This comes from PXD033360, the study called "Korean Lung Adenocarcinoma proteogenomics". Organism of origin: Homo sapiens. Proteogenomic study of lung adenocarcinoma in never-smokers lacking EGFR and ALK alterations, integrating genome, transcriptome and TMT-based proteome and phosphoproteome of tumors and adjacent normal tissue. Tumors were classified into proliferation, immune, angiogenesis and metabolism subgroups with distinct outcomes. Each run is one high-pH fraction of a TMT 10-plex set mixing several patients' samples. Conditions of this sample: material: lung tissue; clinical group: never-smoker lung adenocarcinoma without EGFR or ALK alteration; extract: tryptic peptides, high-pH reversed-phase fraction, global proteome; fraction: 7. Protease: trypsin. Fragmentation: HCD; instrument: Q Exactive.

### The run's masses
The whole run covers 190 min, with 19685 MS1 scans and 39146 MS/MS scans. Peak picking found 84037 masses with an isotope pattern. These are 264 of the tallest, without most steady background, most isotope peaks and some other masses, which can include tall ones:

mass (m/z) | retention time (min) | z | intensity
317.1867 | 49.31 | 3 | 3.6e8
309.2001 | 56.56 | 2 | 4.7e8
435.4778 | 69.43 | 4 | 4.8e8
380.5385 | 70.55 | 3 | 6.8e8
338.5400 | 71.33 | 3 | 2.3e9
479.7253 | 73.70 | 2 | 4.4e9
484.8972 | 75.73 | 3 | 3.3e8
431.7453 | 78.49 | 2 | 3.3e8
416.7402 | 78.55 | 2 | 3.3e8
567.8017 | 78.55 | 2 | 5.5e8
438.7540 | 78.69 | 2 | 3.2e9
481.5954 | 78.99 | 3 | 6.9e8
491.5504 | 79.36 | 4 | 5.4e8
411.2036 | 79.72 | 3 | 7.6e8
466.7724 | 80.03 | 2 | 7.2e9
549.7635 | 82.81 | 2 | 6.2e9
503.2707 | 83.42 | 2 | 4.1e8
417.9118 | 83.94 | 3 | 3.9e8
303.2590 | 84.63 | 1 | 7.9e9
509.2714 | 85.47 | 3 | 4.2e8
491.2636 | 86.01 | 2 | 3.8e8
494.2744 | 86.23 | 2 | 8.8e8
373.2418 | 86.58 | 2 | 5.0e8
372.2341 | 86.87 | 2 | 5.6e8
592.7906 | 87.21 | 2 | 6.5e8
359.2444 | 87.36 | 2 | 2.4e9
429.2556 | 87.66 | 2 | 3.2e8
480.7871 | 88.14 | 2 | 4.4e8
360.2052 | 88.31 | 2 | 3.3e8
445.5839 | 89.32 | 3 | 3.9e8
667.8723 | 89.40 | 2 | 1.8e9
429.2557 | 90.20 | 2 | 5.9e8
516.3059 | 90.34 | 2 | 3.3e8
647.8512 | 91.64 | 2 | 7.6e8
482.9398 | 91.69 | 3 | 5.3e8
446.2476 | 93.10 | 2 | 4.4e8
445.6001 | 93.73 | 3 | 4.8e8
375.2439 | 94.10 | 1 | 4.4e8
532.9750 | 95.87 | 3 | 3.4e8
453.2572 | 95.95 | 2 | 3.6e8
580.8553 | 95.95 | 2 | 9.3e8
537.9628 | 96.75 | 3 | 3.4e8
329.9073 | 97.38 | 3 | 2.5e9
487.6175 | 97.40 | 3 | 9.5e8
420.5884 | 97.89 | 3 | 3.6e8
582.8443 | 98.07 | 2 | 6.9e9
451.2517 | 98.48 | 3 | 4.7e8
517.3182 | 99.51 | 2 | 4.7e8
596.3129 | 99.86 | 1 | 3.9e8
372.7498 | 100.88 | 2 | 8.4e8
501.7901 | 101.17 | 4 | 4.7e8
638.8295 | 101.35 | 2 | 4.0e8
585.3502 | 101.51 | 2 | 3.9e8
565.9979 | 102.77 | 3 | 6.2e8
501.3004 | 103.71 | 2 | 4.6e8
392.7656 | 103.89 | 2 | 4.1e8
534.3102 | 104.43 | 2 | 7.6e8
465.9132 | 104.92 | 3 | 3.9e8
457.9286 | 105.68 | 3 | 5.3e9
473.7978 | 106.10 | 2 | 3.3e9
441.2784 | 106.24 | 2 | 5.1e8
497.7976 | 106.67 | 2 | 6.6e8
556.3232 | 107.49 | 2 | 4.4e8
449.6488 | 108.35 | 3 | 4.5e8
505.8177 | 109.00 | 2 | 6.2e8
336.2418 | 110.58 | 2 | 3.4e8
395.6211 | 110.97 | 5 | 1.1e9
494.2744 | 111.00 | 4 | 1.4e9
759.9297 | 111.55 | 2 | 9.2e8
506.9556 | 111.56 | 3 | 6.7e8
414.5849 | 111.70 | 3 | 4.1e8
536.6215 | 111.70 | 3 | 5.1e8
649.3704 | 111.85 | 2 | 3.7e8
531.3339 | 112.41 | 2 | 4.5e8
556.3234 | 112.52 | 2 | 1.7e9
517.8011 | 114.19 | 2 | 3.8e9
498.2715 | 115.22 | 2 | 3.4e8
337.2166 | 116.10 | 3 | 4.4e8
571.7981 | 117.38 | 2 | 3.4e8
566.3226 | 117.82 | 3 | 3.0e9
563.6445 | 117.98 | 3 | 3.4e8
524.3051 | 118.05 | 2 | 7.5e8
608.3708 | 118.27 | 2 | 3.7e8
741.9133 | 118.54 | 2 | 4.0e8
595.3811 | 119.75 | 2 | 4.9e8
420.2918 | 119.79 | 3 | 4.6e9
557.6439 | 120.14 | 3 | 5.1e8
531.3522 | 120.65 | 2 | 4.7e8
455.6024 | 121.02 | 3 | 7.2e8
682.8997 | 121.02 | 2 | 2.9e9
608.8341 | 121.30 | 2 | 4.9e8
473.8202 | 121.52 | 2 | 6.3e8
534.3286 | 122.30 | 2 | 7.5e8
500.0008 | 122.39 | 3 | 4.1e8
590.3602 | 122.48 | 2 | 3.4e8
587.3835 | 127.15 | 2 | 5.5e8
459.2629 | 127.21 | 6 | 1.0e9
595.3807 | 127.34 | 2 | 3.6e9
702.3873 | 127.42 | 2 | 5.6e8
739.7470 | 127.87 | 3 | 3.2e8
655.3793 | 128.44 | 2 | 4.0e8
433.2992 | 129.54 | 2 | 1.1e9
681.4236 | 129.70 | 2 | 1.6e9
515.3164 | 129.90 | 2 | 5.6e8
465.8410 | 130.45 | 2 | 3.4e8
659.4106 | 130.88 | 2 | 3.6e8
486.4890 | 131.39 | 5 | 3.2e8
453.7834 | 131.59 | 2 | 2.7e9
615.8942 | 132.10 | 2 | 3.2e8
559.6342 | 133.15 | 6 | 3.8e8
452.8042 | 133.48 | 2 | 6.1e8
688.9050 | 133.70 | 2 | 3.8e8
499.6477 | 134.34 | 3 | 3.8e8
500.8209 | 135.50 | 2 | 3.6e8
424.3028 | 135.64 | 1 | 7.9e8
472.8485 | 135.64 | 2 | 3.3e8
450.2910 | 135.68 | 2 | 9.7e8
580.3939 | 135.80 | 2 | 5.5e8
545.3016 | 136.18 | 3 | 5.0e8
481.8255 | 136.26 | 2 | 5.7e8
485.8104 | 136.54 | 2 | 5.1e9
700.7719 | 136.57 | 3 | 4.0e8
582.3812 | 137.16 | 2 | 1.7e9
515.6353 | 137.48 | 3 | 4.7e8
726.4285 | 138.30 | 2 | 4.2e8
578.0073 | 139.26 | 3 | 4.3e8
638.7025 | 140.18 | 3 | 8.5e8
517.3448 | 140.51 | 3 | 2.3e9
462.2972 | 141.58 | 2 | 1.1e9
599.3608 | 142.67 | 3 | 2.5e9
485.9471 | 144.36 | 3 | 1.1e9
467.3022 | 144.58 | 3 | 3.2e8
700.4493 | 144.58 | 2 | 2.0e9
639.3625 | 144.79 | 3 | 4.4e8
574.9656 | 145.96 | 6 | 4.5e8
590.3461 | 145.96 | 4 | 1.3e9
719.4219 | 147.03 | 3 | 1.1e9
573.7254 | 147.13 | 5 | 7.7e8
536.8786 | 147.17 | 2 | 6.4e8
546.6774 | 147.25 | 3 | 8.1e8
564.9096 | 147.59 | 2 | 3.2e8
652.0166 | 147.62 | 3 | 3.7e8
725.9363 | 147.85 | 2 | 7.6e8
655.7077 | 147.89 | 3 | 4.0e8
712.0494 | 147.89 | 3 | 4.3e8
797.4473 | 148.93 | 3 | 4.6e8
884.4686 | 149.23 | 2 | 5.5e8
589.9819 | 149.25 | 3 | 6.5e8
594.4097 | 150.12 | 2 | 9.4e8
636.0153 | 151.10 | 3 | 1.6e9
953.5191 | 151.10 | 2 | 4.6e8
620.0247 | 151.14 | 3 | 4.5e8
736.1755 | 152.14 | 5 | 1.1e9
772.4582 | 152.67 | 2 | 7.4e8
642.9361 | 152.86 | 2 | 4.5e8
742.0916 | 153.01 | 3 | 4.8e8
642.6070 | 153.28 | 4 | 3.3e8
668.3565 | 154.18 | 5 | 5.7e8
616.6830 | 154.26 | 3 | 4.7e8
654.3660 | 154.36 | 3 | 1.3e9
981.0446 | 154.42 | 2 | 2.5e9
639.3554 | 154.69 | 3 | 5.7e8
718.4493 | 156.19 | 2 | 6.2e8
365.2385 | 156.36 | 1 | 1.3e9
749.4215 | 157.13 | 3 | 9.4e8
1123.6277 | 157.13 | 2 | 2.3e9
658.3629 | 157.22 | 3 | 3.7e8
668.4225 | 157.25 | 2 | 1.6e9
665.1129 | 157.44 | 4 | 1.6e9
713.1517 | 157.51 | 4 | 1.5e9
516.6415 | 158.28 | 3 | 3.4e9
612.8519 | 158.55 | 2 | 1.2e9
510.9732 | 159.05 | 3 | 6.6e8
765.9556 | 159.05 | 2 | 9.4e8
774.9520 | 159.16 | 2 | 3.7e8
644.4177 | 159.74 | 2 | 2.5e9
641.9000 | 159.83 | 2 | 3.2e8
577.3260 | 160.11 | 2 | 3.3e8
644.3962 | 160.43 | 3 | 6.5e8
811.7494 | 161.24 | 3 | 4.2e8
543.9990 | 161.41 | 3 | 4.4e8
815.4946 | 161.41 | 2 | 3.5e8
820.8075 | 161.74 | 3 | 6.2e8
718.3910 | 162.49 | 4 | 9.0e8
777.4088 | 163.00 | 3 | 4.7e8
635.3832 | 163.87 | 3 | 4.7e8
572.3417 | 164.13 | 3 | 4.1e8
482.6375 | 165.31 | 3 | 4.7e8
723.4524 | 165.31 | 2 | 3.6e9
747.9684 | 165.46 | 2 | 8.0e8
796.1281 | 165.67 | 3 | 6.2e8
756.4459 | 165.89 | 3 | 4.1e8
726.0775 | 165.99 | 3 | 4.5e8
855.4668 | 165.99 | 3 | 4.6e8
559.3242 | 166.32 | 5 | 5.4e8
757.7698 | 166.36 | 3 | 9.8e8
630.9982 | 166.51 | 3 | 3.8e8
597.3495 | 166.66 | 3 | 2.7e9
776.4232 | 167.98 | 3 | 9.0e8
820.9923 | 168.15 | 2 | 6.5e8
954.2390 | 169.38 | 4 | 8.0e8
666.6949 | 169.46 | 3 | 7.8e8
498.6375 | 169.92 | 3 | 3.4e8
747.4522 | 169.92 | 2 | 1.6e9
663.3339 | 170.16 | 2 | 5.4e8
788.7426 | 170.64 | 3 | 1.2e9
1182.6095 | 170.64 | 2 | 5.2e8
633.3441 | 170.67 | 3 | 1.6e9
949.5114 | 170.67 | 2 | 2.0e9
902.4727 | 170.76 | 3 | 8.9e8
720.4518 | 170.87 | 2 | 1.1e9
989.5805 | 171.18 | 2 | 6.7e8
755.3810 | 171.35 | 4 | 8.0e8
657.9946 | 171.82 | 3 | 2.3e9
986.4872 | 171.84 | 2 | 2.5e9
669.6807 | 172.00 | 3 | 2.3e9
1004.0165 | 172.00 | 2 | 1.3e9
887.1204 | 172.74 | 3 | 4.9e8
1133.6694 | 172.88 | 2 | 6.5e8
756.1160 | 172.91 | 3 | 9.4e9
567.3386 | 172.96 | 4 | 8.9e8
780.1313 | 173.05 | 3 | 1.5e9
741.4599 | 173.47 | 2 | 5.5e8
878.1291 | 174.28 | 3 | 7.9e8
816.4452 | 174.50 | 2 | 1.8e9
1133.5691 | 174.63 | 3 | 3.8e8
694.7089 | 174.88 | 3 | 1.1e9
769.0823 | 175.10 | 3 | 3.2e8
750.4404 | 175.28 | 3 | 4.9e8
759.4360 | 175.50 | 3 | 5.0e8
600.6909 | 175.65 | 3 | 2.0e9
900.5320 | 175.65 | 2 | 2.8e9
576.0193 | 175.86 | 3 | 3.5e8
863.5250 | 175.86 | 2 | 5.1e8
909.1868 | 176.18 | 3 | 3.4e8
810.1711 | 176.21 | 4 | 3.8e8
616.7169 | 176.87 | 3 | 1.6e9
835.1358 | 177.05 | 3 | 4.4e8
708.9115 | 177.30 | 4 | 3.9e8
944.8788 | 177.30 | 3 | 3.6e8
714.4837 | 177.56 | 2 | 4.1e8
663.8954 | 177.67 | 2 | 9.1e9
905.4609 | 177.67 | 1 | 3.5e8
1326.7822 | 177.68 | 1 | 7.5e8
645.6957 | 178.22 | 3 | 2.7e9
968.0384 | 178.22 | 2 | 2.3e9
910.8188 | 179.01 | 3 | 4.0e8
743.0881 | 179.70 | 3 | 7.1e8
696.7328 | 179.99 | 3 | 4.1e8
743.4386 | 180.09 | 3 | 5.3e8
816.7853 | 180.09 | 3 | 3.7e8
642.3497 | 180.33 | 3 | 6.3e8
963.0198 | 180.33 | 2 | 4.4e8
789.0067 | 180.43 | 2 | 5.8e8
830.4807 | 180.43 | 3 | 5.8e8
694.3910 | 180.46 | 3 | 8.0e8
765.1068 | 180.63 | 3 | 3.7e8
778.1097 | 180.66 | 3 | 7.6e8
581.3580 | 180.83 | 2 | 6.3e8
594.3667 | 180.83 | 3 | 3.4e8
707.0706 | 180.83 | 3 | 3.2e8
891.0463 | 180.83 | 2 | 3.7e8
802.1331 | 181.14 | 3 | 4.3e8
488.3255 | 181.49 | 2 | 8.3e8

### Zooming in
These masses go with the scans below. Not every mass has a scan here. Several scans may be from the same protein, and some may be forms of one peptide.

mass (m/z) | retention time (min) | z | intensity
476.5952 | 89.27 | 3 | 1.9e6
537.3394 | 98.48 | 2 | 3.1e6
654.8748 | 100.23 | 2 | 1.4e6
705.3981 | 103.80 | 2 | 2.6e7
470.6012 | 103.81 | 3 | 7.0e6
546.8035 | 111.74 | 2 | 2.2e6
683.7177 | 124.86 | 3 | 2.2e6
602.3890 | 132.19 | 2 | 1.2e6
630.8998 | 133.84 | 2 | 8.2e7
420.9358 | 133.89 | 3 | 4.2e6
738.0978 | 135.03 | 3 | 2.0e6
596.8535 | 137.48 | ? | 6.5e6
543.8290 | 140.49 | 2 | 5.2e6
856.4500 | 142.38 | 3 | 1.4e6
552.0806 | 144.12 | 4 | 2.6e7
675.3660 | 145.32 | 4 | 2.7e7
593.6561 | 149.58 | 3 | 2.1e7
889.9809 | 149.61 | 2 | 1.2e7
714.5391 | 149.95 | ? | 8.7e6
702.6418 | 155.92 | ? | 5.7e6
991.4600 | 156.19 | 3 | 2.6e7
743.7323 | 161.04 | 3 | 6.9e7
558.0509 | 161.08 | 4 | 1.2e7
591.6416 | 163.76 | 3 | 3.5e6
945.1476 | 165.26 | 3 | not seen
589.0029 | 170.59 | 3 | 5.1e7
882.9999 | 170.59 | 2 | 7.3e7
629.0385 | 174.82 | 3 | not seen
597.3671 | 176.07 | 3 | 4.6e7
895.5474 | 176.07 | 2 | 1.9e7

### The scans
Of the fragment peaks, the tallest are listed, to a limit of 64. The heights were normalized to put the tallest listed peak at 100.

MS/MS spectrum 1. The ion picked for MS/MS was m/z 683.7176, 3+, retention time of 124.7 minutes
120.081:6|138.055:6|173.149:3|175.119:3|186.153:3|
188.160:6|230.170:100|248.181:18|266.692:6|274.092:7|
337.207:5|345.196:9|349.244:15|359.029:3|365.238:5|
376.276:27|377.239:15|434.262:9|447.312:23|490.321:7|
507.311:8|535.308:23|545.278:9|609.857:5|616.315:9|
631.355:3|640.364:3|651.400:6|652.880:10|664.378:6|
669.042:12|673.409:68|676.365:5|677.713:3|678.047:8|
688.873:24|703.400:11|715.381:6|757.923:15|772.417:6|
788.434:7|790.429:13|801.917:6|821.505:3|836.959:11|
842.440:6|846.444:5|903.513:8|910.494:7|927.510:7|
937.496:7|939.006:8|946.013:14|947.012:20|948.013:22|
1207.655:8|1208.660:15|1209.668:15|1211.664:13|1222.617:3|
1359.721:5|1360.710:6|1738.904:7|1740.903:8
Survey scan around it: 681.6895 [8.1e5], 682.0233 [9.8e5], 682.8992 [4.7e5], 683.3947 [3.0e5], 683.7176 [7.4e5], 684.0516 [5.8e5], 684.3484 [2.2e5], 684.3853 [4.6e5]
Matched peaks: cleaved tag (230.17); y4 (673.41); y1 (376.28); b11^2+ (688.87); y2 (447.31); b3 (535.31); b1 (377.24); a1 (349.24); y12^2+ (757.92); b6 (790.43); b5 (703.40); y14^2+ (836.96); b2 (434.26); precursor-NH3^3+ (678.05); a3 (507.31); b7 (903.51); y6-NH3 (927.51); y5 (788.43); immonium F (120.08); b13^2+ (801.92); b6-H2O (772.42); b11-NH3 (1359.72); y4^2+ (337.21); precursor-H2O^3+ (677.71); b10^2+ (631.36)
Candidate: [TMT6plex]-FGTPASLTTRDPEAK[TMT6plex] (very strong, 99%)
From: FYN-binding protein 1 (FYB1, O15117)

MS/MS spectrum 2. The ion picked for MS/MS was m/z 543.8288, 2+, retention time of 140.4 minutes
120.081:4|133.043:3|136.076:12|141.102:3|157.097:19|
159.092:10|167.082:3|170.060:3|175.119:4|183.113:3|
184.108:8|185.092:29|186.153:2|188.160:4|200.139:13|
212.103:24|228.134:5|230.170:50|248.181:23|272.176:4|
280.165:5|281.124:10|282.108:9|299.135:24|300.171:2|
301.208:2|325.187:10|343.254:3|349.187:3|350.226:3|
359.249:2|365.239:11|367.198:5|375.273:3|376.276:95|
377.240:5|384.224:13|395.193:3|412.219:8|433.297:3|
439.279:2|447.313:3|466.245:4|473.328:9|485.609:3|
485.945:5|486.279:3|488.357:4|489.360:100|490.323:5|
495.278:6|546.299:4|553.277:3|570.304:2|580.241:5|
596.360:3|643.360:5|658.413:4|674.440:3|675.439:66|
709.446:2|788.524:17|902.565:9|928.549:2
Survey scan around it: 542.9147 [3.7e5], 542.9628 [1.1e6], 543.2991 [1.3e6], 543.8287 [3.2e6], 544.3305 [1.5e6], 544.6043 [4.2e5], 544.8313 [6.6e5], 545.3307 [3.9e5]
Matched peaks: y2 (489.36); y1 (376.28); y3 (675.44); cleaved tag (230.17); b2 (185.09); b3 (299.14); internal PN (212.10); a2 (157.10); y4 (788.52); a4 (384.22); internal NL-CO (200.14); internal PNL (325.19); immonium W (159.09); b3-H2O (281.12); y5 (902.57); b3-NH3 (282.11); b4 (412.22); internal PN-CO (184.11); internal NL (228.13); y3-NH3 (658.41); internal LW-CO (272.18); b2-H2O (167.08); b4-NH3 (395.19); internal LW (300.17); y1-NH3 (359.25)
Candidate: SPNLWLK[TMT6plex] (very strong, 98%)
From: DNA-dependent protein kinase catalytic subunit (PRKDC, P78527)

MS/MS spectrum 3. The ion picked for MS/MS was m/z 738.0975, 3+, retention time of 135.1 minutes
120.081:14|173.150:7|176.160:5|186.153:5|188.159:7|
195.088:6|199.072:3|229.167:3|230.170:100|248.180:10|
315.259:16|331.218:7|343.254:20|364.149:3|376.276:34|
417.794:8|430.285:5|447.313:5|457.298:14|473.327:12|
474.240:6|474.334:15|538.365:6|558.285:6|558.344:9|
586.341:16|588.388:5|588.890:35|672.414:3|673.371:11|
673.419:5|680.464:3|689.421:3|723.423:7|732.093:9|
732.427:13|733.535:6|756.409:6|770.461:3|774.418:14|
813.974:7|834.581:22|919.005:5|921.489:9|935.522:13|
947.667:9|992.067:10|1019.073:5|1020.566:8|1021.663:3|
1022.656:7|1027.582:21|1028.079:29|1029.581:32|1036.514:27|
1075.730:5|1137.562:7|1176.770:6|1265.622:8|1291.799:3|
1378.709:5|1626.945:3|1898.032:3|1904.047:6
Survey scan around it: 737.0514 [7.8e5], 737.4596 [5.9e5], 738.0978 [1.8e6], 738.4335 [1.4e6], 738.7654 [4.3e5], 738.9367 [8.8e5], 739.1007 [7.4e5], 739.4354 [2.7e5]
Matched peaks: cleaved tag (230.17); y6^2+ (588.89); y1 (376.28); b7 (1036.51); y3 (834.58); b1 (343.25); a1 (315.26); b3 (586.34); y4^2+ (474.33); b2 (457.30); b5 (774.42); immonium F (120.08); precursor-NH3^3+ (732.43); y12^2+ (935.52); b4 (673.37); y4 (947.67); precursor-H2O^3+ (732.09); a3 (558.34); b6 (921.49); y3^2+ (417.79); b9 (1265.62); b8 (1137.56); y10^2+ (813.97); y6 (1176.77); y5^2+ (538.37); b5-H2O (756.41); y2 (733.54); b12^2+ (919.01); y5 (1075.73); b10 (1378.71); y10 (1626.95); y7 (1291.80); y9^2+ (770.46); internal TFD (364.15)
Candidate: [TMT6plex]-LNESTFDTQITK[TMT6plex]K[TMT6plex] (very strong, 99%)
From: DNA-dependent protein kinase catalytic subunit (PRKDC, P78527)

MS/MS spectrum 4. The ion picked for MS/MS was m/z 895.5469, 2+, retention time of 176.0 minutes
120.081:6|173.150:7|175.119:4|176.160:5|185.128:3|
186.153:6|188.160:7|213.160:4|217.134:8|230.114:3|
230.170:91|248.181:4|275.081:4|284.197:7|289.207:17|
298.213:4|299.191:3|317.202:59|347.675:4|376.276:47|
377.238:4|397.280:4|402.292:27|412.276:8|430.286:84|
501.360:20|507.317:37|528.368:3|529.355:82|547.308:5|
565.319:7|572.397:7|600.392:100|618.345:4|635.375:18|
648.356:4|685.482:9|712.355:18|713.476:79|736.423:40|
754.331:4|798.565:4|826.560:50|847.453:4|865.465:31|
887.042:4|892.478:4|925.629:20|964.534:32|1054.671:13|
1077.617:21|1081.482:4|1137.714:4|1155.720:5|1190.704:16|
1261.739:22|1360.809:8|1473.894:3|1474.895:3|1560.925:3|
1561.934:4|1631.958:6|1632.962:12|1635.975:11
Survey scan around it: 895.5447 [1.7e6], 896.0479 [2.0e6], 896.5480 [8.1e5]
Matched peaks: b4 (600.39); cleaved tag (230.17); b2 (430.29); b3 (529.36); b5 (713.48); b1 (317.20); b6 (826.56); y1 (376.28); y4 (736.42); y2 (507.32); y6 (964.53); y5 (865.47); a2 (402.29); y9 (1261.74); y7 (1077.62); a3 (501.36); b7 (925.63); y3 (635.38); a1 (289.21); y8 (1190.70); b8 (1054.67); a5 (685.48); y10 (1360.81); b2-H2O (412.28); a4 (572.40); internal LVA (284.20); b9 (1155.72); y3-NH3 (618.35); y5-H2O (847.45); a6 (798.57); b9-H2O (1137.71); internal LVAL (397.28); internal LV (213.16); precursor-NH3^2+ (887.04); internal ALL (298.21); y11 isotope (1474.90); y11 (1473.89); internal TQ (230.11); internal AL (185.13)
Candidate: [TMT6plex]-SLVALLVETQMK[TMT6plex] (very strong, 99%)
From: SWI/SNF complex subunit SMARCC1 (SMARCC1, Q92922) (or a close relative)

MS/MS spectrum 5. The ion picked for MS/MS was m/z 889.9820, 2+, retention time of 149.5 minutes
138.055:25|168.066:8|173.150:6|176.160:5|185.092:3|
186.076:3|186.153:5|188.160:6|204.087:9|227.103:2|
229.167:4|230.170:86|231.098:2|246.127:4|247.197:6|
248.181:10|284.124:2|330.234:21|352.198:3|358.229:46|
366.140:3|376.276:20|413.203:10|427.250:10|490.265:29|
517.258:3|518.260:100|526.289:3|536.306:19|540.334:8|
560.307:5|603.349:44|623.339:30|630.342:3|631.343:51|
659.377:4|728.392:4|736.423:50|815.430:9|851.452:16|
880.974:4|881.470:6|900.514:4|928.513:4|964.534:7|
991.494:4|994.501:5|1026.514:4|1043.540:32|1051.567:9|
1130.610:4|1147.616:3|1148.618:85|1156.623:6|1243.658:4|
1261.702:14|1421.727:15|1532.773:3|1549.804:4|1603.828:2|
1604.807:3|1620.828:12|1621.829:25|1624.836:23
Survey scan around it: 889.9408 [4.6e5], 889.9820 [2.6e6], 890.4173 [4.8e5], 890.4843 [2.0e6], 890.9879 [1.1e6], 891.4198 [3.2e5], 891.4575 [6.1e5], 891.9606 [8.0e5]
Matched peaks: b2 (518.26); cleaved tag (230.17); y8 (1148.62); b3 (631.34); y4 (736.42); b1 (358.23); a3 (603.35); b7 (1043.54); y3 (623.34); a2 (490.27); a1 (330.23); y1 (376.28); y2 (536.31); y5 (851.45); y10 (1421.73); y9 (1261.70); internal PSLD (413.20); b5 (815.43); y7 (1051.57); y6 (964.53); b8 (1156.62); precursor-NH3^2+ (881.47); precursor-H2O^2+ (880.97); b6 (928.51); b9 (1243.66); b7-NH3 (1026.51); y8-H2O (1130.61); a6 (900.51); b4 (728.39); internal PS (185.09); y7^2+ (526.29)
Candidate: [TMT6plex]-QC[Carbamidomethyl]LPSLDLSC[Carbamidomethyl]K[TMT6plex] (very strong, 99%)
From: DNA-dependent protein kinase catalytic subunit (PRKDC, P78527)

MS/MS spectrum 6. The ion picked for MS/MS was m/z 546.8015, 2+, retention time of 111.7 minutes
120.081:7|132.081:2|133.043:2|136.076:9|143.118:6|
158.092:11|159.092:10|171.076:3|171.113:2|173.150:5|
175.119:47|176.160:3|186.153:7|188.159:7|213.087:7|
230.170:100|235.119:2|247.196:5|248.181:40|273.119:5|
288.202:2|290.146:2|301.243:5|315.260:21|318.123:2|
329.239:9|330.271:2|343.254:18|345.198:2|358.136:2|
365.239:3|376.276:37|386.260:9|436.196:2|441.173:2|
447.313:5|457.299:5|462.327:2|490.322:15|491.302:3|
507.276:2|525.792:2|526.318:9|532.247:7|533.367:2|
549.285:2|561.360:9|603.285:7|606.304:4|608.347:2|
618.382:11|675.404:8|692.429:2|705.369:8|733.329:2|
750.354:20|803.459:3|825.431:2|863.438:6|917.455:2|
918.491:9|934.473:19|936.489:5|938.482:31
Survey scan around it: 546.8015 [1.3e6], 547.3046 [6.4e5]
Matched peaks: cleaved tag (230.17); y1 (175.12); a1 (315.26); y7 (750.35); b1 (343.25); b2 (490.32); y1-NH3 (158.09); b4 (618.38); b3 (561.36); b7 (918.49); b5 (675.40); y6 (603.29); y5 (532.25); immonium F (120.08); y2-NH3 (273.12); b6 (803.46); internal GGQD (358.14); y7-NH3 (733.33); y2 (290.15); a2 (462.33); a3 (533.37)
Candidate: [TMT6plex]-IFAGGQDR (very strong, 99%)
From: Poly(rC)-binding protein 2 (PCBP2, Q15366)

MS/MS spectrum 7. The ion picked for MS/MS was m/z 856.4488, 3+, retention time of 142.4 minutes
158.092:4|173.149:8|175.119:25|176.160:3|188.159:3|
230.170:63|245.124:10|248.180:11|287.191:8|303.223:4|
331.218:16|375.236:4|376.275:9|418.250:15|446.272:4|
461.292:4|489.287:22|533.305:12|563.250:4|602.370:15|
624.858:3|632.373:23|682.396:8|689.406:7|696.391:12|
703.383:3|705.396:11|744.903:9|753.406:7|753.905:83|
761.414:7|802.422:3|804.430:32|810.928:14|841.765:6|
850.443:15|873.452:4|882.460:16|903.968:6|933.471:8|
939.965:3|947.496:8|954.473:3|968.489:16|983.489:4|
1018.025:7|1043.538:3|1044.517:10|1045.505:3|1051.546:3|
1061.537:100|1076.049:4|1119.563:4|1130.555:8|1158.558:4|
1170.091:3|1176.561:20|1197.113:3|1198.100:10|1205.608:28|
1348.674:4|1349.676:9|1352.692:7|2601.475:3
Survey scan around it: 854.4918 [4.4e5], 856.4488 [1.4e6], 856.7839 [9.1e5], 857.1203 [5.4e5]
Matched peaks: y9 (1061.54); b10^2+ (753.91); cleaved tag (230.17); b6 (804.43); y1 (175.12); y6 (632.37); b3 (489.29); y10 (1176.56); b1 (331.22); y13^2+ (882.46); b13^2+ (968.49); precursor-H2O^3+ (850.44); b2 (418.25); b4 (602.37); b11^2+ (810.93); b9^2+ (696.39); y5 (533.31); y9-NH3 (1044.52); y2-NH3 (245.12); b10-H2O^2+ (744.90); b7 (933.47); y8 (947.50); y7 (761.41); b14^2+ (1018.03); b5 (689.41); b12^2+ (903.97); y1-NH3 (158.09); a3 (461.29); y13-H2O^2+ (873.45); a1 (303.22); y4 (446.27); y10-H2O (1158.56); y3 (375.24); y15^2+ (983.49); y14^2+ (939.97); b18^2+ (1197.11); internal DETK[TMT6plex] (703.38); b11-NH3^2+ (802.42)
Candidate: [TMT6plex]-TSALSDETK[TMT6plex]N[Deamidated]NWEVSALSR (very strong, 99%)
From: DNA-dependent protein kinase catalytic subunit (PRKDC, P78527)

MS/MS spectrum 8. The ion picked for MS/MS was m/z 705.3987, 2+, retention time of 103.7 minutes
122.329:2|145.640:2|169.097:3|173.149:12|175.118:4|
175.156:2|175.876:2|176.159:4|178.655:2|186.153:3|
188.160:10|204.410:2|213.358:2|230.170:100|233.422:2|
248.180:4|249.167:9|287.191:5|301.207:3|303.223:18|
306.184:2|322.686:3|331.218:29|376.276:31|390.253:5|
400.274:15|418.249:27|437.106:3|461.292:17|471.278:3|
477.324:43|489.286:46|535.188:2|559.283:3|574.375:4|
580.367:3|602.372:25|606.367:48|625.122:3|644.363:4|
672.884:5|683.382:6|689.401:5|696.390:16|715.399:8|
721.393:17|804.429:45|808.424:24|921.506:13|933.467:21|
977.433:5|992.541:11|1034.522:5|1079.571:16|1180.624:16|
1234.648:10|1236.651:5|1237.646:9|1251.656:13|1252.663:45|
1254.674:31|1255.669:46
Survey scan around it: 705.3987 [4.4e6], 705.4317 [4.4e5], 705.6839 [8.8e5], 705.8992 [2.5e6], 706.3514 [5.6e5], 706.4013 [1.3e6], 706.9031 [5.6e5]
Compared with scan 7, this peptide measures about 1157.54 Da lighter. Recurring here: scan 7's b1, b2, b3, b4, b5, b6 and b7.
Matched peaks: cleaved tag (230.17); y3 (606.37); b3 (489.29); b6 (804.43); y2 (477.32); y1 (376.28); b1 (331.22); b2 (418.25); b4 (602.37); y5 (808.42); b7 (933.47); a1 (303.22); a3 (461.29); y4 (721.39); precursor-H2O^2+ (696.39); y8 (1079.57); y6 (921.51); y7 (992.54); a2 (390.25); b8 (1034.52); b5 (689.40); a4 (574.38); b3-H2O (471.28)
Candidate: [TMT6plex]-TSALSDETK[TMT6plex] (very strong, 99%)
From: DNA-dependent protein kinase catalytic subunit (PRKDC, P78527)

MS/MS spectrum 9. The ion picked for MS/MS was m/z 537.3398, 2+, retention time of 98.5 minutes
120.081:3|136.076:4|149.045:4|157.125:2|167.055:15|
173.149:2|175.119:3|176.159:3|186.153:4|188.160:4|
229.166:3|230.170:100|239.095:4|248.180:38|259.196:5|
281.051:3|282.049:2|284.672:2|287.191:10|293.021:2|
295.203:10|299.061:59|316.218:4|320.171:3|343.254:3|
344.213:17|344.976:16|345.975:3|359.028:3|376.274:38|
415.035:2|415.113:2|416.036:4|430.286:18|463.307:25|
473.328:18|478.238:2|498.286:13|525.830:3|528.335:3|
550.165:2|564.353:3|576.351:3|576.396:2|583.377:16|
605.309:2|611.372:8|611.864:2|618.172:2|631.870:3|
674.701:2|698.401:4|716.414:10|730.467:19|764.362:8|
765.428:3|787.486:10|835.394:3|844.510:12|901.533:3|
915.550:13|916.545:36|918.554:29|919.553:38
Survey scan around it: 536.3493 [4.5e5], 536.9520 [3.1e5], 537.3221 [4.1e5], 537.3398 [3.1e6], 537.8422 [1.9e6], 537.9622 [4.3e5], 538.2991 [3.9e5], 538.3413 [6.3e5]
Matched peaks: cleaved tag (230.17); y1 (376.27); y2 (463.31); y5 (730.47); b2 (344.21); a5 (583.38); b4 (498.29); b1 (287.19); y6 (787.49); b5 (611.37); a1 (259.20); b6 (698.40); a2 (316.22); precursor-H2O^2+ (528.34); y3 (576.40)
Candidate: [TMT6plex]-GGPGLSK[TMT6plex] (strong, 95%)
From: FYN-binding protein 1 (FYB1, O15117)

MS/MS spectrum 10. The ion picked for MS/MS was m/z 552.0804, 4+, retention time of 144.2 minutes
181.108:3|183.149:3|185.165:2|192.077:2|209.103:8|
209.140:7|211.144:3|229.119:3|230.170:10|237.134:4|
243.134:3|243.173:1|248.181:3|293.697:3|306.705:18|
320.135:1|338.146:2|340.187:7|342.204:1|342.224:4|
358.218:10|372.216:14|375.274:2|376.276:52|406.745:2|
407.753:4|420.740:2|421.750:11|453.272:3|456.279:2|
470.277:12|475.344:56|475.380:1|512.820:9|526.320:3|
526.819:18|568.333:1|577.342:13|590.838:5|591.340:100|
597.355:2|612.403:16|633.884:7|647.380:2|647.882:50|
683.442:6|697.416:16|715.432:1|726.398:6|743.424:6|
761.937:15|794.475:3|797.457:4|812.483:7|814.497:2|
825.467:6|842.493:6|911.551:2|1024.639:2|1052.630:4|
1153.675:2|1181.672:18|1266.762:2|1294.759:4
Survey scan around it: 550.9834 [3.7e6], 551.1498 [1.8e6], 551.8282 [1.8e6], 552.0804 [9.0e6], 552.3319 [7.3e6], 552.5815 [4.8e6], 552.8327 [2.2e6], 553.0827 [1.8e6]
Matched peaks: b8^2+ (591.34); y2 (475.34); y1 (376.28); b9^2+ (647.88); y3^2+ (306.71); b8 (1181.67); b7^2+ (526.82); y3 (612.40); b10^2+ (697.42); b11^2+ (761.94); b4^2+ (372.22); y8^2+ (577.34); b6^2+ (470.28); b5^2+ (421.75); cleaved tag (230.17); y7^2+ (512.82); internal AH (209.10); y5 (812.48); internal PLE (340.19); internal HV-CO (209.14); y9^2+ (633.88); b5 (842.49); y4 (683.44); b4-NH3 (726.40); b4 (743.42); b5-NH3 (825.47); internal HV (237.13); y4^2+ (342.22); b9 (1294.76); b7 (1052.63); b12^2+ (797.46); internal PLEL (453.27); internal EV (229.12); internal PL (211.14); internal AH-CO (181.11); y5-H2O (794.48); internal LE (243.13); internal PL-CO (183.15); y8 (1153.68); b3-NH3 (597.36); y9 (1266.76); y6^2+ (456.28); y7 (1024.64); a5 (814.50); internal EAH (338.15); y6 (911.55); y5^2+ (406.75); internal ELV (342.20); b2^2+ (243.17); internal EAH-H2O (320.14); y8-H2O^2+ (568.33); a4 (715.43)
Candidate: [TMT6plex]-VREEVPLELVEAHVK[TMT6plex] (very strong, 99%)
From: SWI/SNF complex subunit SMARCC1 (SMARCC1, Q92922)

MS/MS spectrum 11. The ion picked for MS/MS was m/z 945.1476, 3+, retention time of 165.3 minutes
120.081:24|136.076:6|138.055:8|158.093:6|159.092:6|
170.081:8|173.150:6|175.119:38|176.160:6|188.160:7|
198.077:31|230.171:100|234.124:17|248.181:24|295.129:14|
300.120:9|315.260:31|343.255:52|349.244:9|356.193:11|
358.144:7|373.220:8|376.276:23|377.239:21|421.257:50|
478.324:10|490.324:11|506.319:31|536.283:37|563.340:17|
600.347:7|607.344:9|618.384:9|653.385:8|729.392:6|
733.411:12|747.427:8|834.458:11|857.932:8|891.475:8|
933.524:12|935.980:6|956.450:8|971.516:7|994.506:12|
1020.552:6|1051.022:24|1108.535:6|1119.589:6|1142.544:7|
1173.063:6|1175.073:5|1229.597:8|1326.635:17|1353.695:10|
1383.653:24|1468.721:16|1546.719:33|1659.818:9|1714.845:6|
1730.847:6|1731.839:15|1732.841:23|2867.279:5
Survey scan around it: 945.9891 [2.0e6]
Matched peaks: cleaved tag (230.17); y1 (175.12); y18^2+ (1051.02); immonium F (120.08); b1 (377.24); b4 (733.41); b2 (490.32); y3-NH3 (356.19); b3 (618.38); a1 (349.24); b6 (891.48); y3 (373.22); y14^2+ (857.93); y8 (971.52); y5 (600.35); y6 (729.39); y1-NH3 (158.09); y14 (1714.85); y19^2+ (1108.54); b8 (1119.59)
Candidate: [TMT6plex]-FLQDGTVEGC[Carbamidomethyl]LEQRLEENLPTR (very strong, 98%)
From: C2 domain-containing protein 5 (C2CD5, Q86YS7)

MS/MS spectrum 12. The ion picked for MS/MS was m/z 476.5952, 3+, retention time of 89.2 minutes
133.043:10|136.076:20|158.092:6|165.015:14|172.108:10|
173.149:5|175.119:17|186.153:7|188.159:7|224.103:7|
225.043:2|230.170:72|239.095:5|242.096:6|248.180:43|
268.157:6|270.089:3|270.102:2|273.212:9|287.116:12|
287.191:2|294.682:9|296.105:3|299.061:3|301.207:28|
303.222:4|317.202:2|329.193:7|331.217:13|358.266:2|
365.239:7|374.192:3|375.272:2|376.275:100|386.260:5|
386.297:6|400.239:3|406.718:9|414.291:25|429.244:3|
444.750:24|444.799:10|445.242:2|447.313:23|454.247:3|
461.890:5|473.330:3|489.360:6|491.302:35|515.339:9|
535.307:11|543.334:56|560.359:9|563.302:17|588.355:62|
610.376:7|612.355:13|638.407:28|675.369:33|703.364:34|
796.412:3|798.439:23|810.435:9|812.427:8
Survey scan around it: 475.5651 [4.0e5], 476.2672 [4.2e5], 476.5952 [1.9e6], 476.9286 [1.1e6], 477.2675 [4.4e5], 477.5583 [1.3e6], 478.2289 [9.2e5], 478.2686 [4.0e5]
Matched peaks: y1 (376.28); cleaved tag (230.17); y3 (588.36); b3 (543.33); y2 (491.30); b4 (703.36); a4 (675.37); b1 (301.21); b2 (414.29); immonium C(cam) (133.04); a3 (515.34); y3^2+ (294.68); a1 (273.21); a2 (386.30); y1-H2O (358.27)
Candidate: [TMT6plex]-ALEC[Carbamidomethyl]HPDK[TMT6plex] (very strong, 99%)
From: DnaJ homolog subfamily C member 12 (DNAJC12, Q9UKB3)

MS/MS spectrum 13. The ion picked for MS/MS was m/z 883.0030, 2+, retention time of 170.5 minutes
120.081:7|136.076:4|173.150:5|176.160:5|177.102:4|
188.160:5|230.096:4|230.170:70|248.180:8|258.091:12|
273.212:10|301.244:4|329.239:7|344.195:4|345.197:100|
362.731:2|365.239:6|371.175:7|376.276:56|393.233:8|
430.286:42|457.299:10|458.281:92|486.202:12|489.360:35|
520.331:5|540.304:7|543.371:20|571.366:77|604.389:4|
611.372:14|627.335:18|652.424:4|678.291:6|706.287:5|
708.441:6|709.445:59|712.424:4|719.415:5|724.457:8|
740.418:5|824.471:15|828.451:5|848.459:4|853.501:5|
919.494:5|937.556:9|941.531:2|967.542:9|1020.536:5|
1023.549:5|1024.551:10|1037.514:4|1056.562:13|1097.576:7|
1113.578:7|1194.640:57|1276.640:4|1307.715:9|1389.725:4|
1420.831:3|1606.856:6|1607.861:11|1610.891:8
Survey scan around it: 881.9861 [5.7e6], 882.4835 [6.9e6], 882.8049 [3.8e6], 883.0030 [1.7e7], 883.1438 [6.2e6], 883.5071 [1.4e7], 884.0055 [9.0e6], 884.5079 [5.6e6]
Matched peaks: b1 (345.20); b2 (458.28); b3 (571.37); cleaved tag (230.17); y4 (709.45); y8 (1194.64); y1 (376.28); a2 (430.29); y2 (489.36); a3 (543.37); y5 (824.47); b7 (1056.56); internal PC[Carbamidomethyl]LD (486.20); internal PC[Carbamidomethyl] (258.09); y6 (937.56); y9 (1307.72); internal LPC[Carbamidomethyl] (371.18); b8 (1113.58); b5 (828.45); internal PC[Carbamidomethyl]LDGY (706.29); y3 (652.42); b9 (1276.64); internal PC[Carbamidomethyl]-CO (230.10); immonium Y (136.08); b10 (1389.73); b6 (941.53)
Candidate: [TMT6plex]-DILPC[Carbamidomethyl]LDGYLK[TMT6plex] (very strong, 99%)
From: DNA-dependent protein kinase catalytic subunit (PRKDC, P78527)
Apparently also in the isolation window: [TMT6plex]-VPANLENVGFEVQTAEDDLK[TMT6plex] [z=3] - y3 (604.39); b4 (611.37); y4 (719.42); b5 (724.46); y5 (848.46); b6 (853.50); y6 (919.49); b7 (967.54); y7 (1020.54)

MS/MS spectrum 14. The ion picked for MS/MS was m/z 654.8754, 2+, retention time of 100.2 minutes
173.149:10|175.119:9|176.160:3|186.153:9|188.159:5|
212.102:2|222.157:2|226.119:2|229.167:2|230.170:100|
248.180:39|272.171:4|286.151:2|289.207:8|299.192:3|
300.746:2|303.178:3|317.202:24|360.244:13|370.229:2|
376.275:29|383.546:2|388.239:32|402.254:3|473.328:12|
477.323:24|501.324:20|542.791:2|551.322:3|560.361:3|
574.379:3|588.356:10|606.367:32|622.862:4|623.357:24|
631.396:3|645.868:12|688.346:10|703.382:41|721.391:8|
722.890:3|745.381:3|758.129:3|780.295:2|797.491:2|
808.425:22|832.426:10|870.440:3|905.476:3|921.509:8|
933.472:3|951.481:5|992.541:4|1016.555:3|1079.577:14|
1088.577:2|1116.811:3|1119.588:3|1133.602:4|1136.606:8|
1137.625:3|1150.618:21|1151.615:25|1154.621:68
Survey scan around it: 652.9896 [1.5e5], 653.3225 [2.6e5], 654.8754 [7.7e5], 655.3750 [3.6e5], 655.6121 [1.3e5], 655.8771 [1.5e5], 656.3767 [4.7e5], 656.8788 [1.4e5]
Compared with scan 8, this peptide measures about 101.05 Da lighter. Recurring here: that scan's y1, y2, y3, y4, y5, y6 and y7. Shifted by that mass: scan 8's b2 to 317.20 (b1 here), b3 to 388.24 (b2 here), b4 to 501.32 (b3 here), b5 to 588.36 (b4 here), b6 to 703.38 (b5 here).
Matched peaks: cleaved tag (230.17); b5 (703.38); b2 (388.24); y3 (606.37); y1 (376.28); y2 (477.32); b1 (317.20); y5 (808.43); b3 (501.32); a2 (360.24); a3 (473.33); precursor-H2O^2+ (645.87); b4 (588.36); b6 (832.43); y6 (921.51); y4 (721.39); a1 (289.21); y7 (992.54); b7 (933.47); a7 (905.48); a4 (560.36); b2-H2O (370.23)
Candidate: [TMT6plex]-SALSDETK[TMT6plex] (very strong, 99%)
From: DNA-dependent protein kinase catalytic subunit (PRKDC, P78527)

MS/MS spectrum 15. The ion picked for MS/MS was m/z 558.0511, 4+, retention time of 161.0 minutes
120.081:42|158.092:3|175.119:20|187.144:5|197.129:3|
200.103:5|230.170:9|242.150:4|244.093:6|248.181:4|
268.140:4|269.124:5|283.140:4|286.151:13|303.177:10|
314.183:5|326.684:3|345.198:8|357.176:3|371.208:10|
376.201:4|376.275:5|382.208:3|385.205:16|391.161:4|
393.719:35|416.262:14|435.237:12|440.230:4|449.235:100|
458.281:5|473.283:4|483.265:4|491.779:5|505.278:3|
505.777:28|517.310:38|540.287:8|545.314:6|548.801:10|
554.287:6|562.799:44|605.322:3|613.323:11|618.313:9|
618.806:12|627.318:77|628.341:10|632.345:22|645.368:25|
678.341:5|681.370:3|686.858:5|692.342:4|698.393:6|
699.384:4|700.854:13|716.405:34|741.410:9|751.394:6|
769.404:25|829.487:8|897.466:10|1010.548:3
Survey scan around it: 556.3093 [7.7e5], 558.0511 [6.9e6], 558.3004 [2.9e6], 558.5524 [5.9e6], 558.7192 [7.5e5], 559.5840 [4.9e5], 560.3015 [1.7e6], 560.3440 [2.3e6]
Matched peaks: b6^2+ (449.24); b9^2+ (627.32); b8^2+ (562.80); immonium F (120.08); y4 (517.31); y6 (716.41); b7^2+ (505.78); b5 (769.40); y5 (645.37); b4 (632.35); y1 (175.12); b5^2+ (385.21); y3 (416.26); y2-NH3 (286.15); b10^2+ (700.85); b9-NH3^2+ (618.81); y5-NH3 (628.34); b6 (897.47); y2 (303.18); a5 (741.41); cleaved tag (230.17); b9-H2O^2+ (618.31); y7 (829.49); b1 (345.20); b3 (545.31); b8-NH3^2+ (554.29); internal NE (244.09); y6-H2O (698.39); b5-H2O (751.39); y5-H2O^2+ (314.18); b2 (458.28); internal AQ (200.10); b10-NH3^2+ (692.34); internal NEF (391.16); b6-H2O^2+ (440.23); y6-NH3 (699.38); internal QL (242.15); b5-H2O^2+ (376.20); b7 (1010.55); internal LNE (357.18); y1-NH3 (158.09)
Candidate: [TMT6plex]-DLSSHQLNEFLAQTLQR (very strong, 99%)
From: Leukotriene A-4 hydrolase (LTA4H, P09960)

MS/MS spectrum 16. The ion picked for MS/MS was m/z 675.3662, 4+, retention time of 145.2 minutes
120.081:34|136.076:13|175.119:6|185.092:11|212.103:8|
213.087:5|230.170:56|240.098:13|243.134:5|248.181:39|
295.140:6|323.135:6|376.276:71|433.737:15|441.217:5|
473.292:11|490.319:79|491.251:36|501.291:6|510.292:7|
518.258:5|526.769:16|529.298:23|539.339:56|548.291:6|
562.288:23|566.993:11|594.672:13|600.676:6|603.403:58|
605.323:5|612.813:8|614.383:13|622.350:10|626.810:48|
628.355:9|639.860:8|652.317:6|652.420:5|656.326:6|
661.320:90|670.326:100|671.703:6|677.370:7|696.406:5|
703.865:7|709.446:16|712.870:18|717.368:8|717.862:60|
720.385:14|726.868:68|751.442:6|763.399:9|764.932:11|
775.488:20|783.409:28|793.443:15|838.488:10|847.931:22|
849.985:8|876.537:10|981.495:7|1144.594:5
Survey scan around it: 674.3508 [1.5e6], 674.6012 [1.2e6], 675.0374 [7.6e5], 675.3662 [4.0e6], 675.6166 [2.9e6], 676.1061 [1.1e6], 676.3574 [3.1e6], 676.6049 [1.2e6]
Matched peaks: b10^2+ (670.33); b10-H2O^2+ (661.32); y2 (490.32); y1 (376.28); b11^2+ (726.87); b11-H2O^2+ (717.86); y3 (603.40); cleaved tag (230.17); b9^2+ (626.81); b6^2+ (491.25); b12^2+ (783.41); b8^2+ (562.29); b13^2+ (847.93); y5 (775.49); b7^2+ (526.77); b5^2+ (433.74); b3 (614.38); y2-NH3 (473.29); y6 (876.54); b6 (981.50); b4 (751.44); internal IE (243.13); b7-NH3^2+ (518.26)
Candidate: [TMT6plex]-LRDHDDAAESLIEQTTALNK[TMT6plex] (very strong, 99%)
From: FGFR1 oncogene partner 2 (FGFR1OP2, Q9NVK5)

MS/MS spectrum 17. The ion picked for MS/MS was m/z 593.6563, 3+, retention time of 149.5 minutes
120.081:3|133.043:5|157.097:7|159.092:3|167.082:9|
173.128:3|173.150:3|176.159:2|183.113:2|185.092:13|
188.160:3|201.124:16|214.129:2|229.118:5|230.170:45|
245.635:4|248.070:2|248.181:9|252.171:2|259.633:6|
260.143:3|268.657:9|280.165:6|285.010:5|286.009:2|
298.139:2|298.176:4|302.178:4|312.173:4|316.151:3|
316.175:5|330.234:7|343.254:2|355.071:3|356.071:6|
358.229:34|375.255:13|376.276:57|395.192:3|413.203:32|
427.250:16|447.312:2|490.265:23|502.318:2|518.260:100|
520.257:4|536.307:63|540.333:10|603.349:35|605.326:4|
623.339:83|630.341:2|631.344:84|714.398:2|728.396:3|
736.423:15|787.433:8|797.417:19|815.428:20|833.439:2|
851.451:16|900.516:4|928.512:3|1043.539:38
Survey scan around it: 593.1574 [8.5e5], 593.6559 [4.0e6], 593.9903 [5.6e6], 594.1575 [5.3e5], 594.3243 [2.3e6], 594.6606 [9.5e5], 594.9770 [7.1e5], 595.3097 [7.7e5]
The same neutral mass as scan 5, in a different charge state and at about the same time. Recurring here: scan 5's b5, b6, b7, y1, y2, y3, y4 and y5.
Matched peaks: b2 (518.26); b3 (631.34); y3 (623.34); y2 (536.31); y1 (376.28); cleaved tag (230.17); b7 (1043.54); a3 (603.35); b1 (358.23); internal PSLD (413.20); a2 (490.27); b5 (815.43); b5-H2O (797.42); y5 (851.45); internal SL (201.12); y4 (736.42); internal PS (185.09); internal PS-H2O (167.08); y2^2+ (268.66); a5 (787.43); internal PS-CO (157.10); a1 (330.23); internal LPS-H2O (280.17); internal LD (229.12); immonium C(cam) (133.04); y3^2+ (312.17); a6 (900.52); internal LPS (298.18); y3-H2O (605.33); internal SLD (316.15); b6 (928.51); y2-NH3^2+ (260.14); internal SL-CO (173.13); b4 (728.40); y5-H2O (833.44); internal SL-H2O (183.11); internal SC[Carbamidomethyl] (248.07); internal SLD-H2O (298.14)
Candidate: [TMT6plex]-QC[Carbamidomethyl]LPSLDLSC[Carbamidomethyl]K[TMT6plex] (very strong, 99%)
From: DNA-dependent protein kinase catalytic subunit (PRKDC, P78527)

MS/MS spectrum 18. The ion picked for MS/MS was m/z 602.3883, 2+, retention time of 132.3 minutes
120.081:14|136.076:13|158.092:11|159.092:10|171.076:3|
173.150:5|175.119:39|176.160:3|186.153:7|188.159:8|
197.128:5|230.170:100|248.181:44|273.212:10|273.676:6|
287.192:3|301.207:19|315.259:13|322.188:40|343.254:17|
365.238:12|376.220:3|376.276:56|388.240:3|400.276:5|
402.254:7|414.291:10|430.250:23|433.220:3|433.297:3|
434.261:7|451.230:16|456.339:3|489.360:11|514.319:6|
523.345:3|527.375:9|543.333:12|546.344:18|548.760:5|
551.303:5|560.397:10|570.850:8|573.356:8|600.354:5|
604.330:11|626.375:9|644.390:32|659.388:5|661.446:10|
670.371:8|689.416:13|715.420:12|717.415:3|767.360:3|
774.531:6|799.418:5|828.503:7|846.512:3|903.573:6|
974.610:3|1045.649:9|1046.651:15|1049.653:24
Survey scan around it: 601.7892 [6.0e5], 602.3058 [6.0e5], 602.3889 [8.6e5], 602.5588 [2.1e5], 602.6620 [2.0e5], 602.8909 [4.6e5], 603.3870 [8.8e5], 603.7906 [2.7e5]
Matched peaks: cleaved tag (230.17); y1 (376.28); b2 (430.25); b1 (301.21); b5 (715.42); b3 (543.33); y2 (489.36); y3 (560.40); a1 (273.21); y4 (661.45); b4-H2O (626.38); b6 (828.50); a2 (402.25); y5 (774.53); y6 (903.57)
Candidate: [TMT6plex]-AELTALK[TMT6plex] (very strong, 99%)
From: Protein C3orf33 (C3orf33, Q6P1S2)

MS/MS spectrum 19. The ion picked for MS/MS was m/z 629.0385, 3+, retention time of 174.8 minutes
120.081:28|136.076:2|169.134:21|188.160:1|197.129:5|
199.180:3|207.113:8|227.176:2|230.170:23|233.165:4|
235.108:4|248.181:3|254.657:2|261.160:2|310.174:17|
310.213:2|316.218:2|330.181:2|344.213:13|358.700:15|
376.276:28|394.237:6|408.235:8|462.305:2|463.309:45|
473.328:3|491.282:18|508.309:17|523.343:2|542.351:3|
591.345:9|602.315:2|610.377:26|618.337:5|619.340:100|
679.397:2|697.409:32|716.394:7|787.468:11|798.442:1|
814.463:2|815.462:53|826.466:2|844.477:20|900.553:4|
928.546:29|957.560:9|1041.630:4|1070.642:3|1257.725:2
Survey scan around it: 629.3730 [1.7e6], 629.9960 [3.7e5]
Matched peaks: b3 (619.34); b5 (815.46); y2 (463.31); y4 (697.41); b6 (928.55); immonium F (120.08); y1 (376.28); y3 (610.38); cleaved tag (230.17); internal PV-CO (169.13); y5 (844.48); b2 (491.28); b1 (344.21); a5 (787.47); a3 (591.35); y6 (957.56); internal FS-CO (207.11); b4 (716.39); internal PV (197.13); a6 (900.55); b7 (1041.63); internal FS (235.11); internal IF-CO (233.17); internal II-CO (199.18); y7 (1070.64); y5-H2O (826.47); y4-H2O (679.40); internal IF (261.16); internal PVI (310.21); b9-H2O (1257.73); internal II (227.18); a1 (316.22); b3-NH3 (602.32); b5-NH3 (798.44)
Candidate: [TMT6plex]-NFQPVIIFSFSK[TMT6plex] (very strong, 99%)
From: Exosome RNA helicase MTR4 (MTREX, P42285)

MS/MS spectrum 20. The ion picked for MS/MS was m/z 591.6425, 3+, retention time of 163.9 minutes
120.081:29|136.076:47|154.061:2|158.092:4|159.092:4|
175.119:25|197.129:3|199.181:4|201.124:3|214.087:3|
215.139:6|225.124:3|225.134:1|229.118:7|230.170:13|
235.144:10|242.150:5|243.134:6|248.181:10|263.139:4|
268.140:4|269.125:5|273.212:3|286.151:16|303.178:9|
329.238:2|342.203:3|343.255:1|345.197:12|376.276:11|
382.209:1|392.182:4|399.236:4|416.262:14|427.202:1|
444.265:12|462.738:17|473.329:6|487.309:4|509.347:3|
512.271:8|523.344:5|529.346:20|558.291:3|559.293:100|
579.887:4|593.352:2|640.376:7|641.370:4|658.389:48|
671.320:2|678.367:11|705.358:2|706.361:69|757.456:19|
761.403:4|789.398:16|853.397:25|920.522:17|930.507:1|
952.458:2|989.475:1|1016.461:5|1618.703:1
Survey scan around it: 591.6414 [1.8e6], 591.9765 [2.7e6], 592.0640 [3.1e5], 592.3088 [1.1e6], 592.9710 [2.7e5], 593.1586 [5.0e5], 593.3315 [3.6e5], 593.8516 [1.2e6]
Matched peaks: b3 (559.29); b4 (706.36); y5 (658.39); immonium Y (136.08); immonium F (120.08); y1 (175.12); b5 (853.40); y4 (529.35); y6 (757.46); y7 (920.52); y2-NH3 (286.15); b5-CH4SO (789.40); y3 (416.26); cleaved tag (230.17); b1 (345.20); b2 (444.27); a4 (678.37); internal YV-CO (235.14); y2 (303.18); internal VE (229.12); y5-H2O (640.38); internal EL (243.13); internal EL-CO (215.14); b6 (1016.46); internal IQ (242.15); internal YVE (392.18); y3-NH3 (399.24); internal YV (263.14); y1-NH3 (158.09); internal VEL (342.20); internal EL-H2O (225.12); internal VE-CO (201.12); b6-CH4SO (952.46)
Candidate: [TMT6plex]-DVDFM[Oxidation]YVELIQR (very strong, 99%)
From: DNA-dependent protein kinase catalytic subunit (PRKDC, P78527)

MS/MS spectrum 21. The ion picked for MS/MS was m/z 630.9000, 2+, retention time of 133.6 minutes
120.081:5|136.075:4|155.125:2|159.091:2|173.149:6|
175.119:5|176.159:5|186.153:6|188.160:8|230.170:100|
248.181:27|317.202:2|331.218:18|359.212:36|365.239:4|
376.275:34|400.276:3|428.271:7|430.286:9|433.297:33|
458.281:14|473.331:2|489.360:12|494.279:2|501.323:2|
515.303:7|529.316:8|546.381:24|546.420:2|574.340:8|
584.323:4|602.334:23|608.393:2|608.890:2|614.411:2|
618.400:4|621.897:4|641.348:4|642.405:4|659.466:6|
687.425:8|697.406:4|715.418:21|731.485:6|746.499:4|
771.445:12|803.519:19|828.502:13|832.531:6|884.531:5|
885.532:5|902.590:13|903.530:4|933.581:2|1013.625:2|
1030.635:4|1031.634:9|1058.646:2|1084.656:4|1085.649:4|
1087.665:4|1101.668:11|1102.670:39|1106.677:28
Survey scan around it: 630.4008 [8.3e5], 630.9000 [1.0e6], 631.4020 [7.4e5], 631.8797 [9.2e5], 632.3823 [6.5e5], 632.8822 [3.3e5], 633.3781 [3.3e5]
Matched peaks: cleaved tag (230.17); b1 (359.21); y1 (376.28); y2 (433.30); y3 (546.38); b4 (602.33); b5 (715.42); y6 (803.52); a1 (331.22); b2 (458.28); b6 (828.50); y7 (902.59); a2 (430.29); a5 (687.43); a4 (574.34); b3 (515.30); y4 (659.47); b7 (885.53); b5-H2O (697.41); y5 (746.50); b4-H2O (584.32); precursor-H2O^2+ (621.90); y5-NH3^2+ (365.24)
Candidate: [TMT6plex]-EVGSIIGK[TMT6plex] (very strong, 99%)
From: Poly(rC)-binding protein 2 (PCBP2, Q15366) (or a close relative)

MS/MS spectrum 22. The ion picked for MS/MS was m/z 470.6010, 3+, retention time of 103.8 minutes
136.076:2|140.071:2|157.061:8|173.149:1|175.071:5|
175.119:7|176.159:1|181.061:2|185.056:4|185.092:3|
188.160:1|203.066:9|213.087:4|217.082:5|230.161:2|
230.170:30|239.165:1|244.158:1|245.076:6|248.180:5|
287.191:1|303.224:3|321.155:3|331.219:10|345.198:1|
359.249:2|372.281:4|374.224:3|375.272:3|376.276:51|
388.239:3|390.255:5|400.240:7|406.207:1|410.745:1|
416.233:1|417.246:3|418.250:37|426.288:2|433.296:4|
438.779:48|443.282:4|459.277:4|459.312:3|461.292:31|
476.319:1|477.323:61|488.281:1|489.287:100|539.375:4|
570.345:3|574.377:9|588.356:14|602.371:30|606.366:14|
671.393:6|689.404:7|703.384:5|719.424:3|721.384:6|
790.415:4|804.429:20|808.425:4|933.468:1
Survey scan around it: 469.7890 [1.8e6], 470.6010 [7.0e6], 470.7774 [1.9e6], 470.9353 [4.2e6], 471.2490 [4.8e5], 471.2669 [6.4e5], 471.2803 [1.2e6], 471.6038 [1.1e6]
Same neutral mass as scan 8, in a different charge state and at about the same time. Shared peaks include that scan's b4, b5, b6, b7, y1, y2, y3 and y5.
Matched peaks: b3 (489.29); y2 (477.32); y1 (376.28); b2 (418.25); a3 (461.29); b4 (602.37); cleaved tag (230.17); b6 (804.43); y3-H2O (588.36); y3 (606.37); b1 (331.22); internal SD (203.07); a4 (574.38); b5 (689.40); b2-H2O (400.24); internal DE (245.08); b5-H2O (671.39); internal SD-CO (175.07); internal DE-CO (217.08); y4-H2O (703.38); a2 (390.26); y5-H2O (790.42); internal SD-H2O (185.06); y5 (808.43); y2-H2O (459.31); a1 (303.22); y2-H2O^2+ (230.16); y1-NH3 (359.25); y2^2+ (239.17); b7 (933.47)
Candidate: [TMT6plex]-TSALSDETK[TMT6plex] (very strong, 99%)
From: DNA-dependent protein kinase catalytic subunit (PRKDC, P78527)

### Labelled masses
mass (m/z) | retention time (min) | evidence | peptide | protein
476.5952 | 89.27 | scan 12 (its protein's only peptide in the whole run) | [TMT6plex]-ALEC[Carbamidomethyl]HPDK[TMT6plex] | DNAJC12 (rests on one peptide)
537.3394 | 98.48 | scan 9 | [TMT6plex]-GGPGLSK[TMT6plex] | FYB1
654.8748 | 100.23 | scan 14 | [TMT6plex]-SALSDETK[TMT6plex] | PRKDC
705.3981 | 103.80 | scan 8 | [TMT6plex]-TSALSDETK[TMT6plex] | PRKDC
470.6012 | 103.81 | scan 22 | [TMT6plex]-TSALSDETK[TMT6plex] | PRKDC
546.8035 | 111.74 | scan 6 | [TMT6plex]-IFAGGQDR | PCBP2
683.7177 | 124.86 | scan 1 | [TMT6plex]-FGTPASLTTRDPEAK[TMT6plex] | FYB1
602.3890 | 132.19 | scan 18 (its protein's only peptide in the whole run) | [TMT6plex]-AELTALK[TMT6plex] | C3orf33 (rests on one peptide)
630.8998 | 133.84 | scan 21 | [TMT6plex]-EVGSIIGK[TMT6plex] | PCBP2 (or a close relative)
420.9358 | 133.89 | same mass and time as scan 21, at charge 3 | [TMT6plex]-EVGSIIGK[TMT6plex] | PCBP2 (or a close relative)
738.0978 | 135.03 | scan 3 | [TMT6plex]-LNESTFDTQITK[TMT6plex]K[TMT6plex] | PRKDC
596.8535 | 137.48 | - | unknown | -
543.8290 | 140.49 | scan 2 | SPNLWLK[TMT6plex] | PRKDC
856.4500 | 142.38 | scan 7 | [TMT6plex]-TSALSDETK[TMT6plex]N[Deamidated]NWEVSALSR | PRKDC
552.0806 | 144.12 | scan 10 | [TMT6plex]-VREEVPLELVEAHVK[TMT6plex] | SMARCC1
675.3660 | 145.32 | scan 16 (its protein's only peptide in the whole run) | [TMT6plex]-LRDHDDAAESLIEQTTALNK[TMT6plex] | FGFR1OP2 (rests on one peptide)
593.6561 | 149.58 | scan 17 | [TMT6plex]-QC[Carbamidomethyl]LPSLDLSC[Carbamidomethyl]K[TMT6plex] | PRKDC
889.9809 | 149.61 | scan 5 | [TMT6plex]-QC[Carbamidomethyl]LPSLDLSC[Carbamidomethyl]K[TMT6plex] | PRKDC
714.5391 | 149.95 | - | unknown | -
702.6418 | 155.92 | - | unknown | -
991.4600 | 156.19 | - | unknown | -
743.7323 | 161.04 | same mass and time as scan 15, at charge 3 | [TMT6plex]-DLSSHQLNEFLAQTLQR | LTA4H
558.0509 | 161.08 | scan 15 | [TMT6plex]-DLSSHQLNEFLAQTLQR | LTA4H
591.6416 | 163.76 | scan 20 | [TMT6plex]-DVDFM[Oxidation]YVELIQR | PRKDC
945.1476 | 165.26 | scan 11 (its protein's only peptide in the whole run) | [TMT6plex]-FLQDGTVEGC[Carbamidomethyl]LEQRLEENLPTR | C2CD5 (rests on one peptide)
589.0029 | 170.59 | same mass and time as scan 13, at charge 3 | [TMT6plex]-DILPC[Carbamidomethyl]LDGYLK[TMT6plex] | PRKDC
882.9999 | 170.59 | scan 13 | [TMT6plex]-DILPC[Carbamidomethyl]LDGYLK[TMT6plex] | PRKDC
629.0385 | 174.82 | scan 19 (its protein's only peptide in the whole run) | [TMT6plex]-NFQPVIIFSFSK[TMT6plex] | MTREX (rests on one peptide)
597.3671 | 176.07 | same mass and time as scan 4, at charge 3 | [TMT6plex]-SLVALLVETQMK[TMT6plex] | SMARCC1 (or a close relative)
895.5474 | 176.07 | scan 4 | [TMT6plex]-SLVALLVETQMK[TMT6plex] | SMARCC1 (or a close relative)

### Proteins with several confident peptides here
- Scans 1 and 9: 2 peptides of FYN-binding protein 1 (FYB1, O15117). These scans cover residues 92-106 and 271-277 of its 783 residues.
- Scans 2, 3, 5, 7, 8, 13, 14, 17, 20 and 22: 8 peptides of DNA-dependent protein kinase catalytic subunit (PRKDC, P78527). These scans cover residues 380-391, 791-820, 1203-1209, 1498-1508 and 1858-1870 of its 4128 residues.
- Scans 4 and 10: 2 peptides of SWI/SNF complex subunit SMARCC1 (SMARCC1, Q92922). These scans cover residues 725-739 and 894-905 of its 1105 residues. 1 of the peptides could also come from a close relative.
- Scans 6 and 21: 2 peptides of Poly(rC)-binding protein 2 (PCBP2, Q15366). These scans cover residues 24-31 and 192-199 of its 365 residues. 1 of the peptides could also come from a close relative.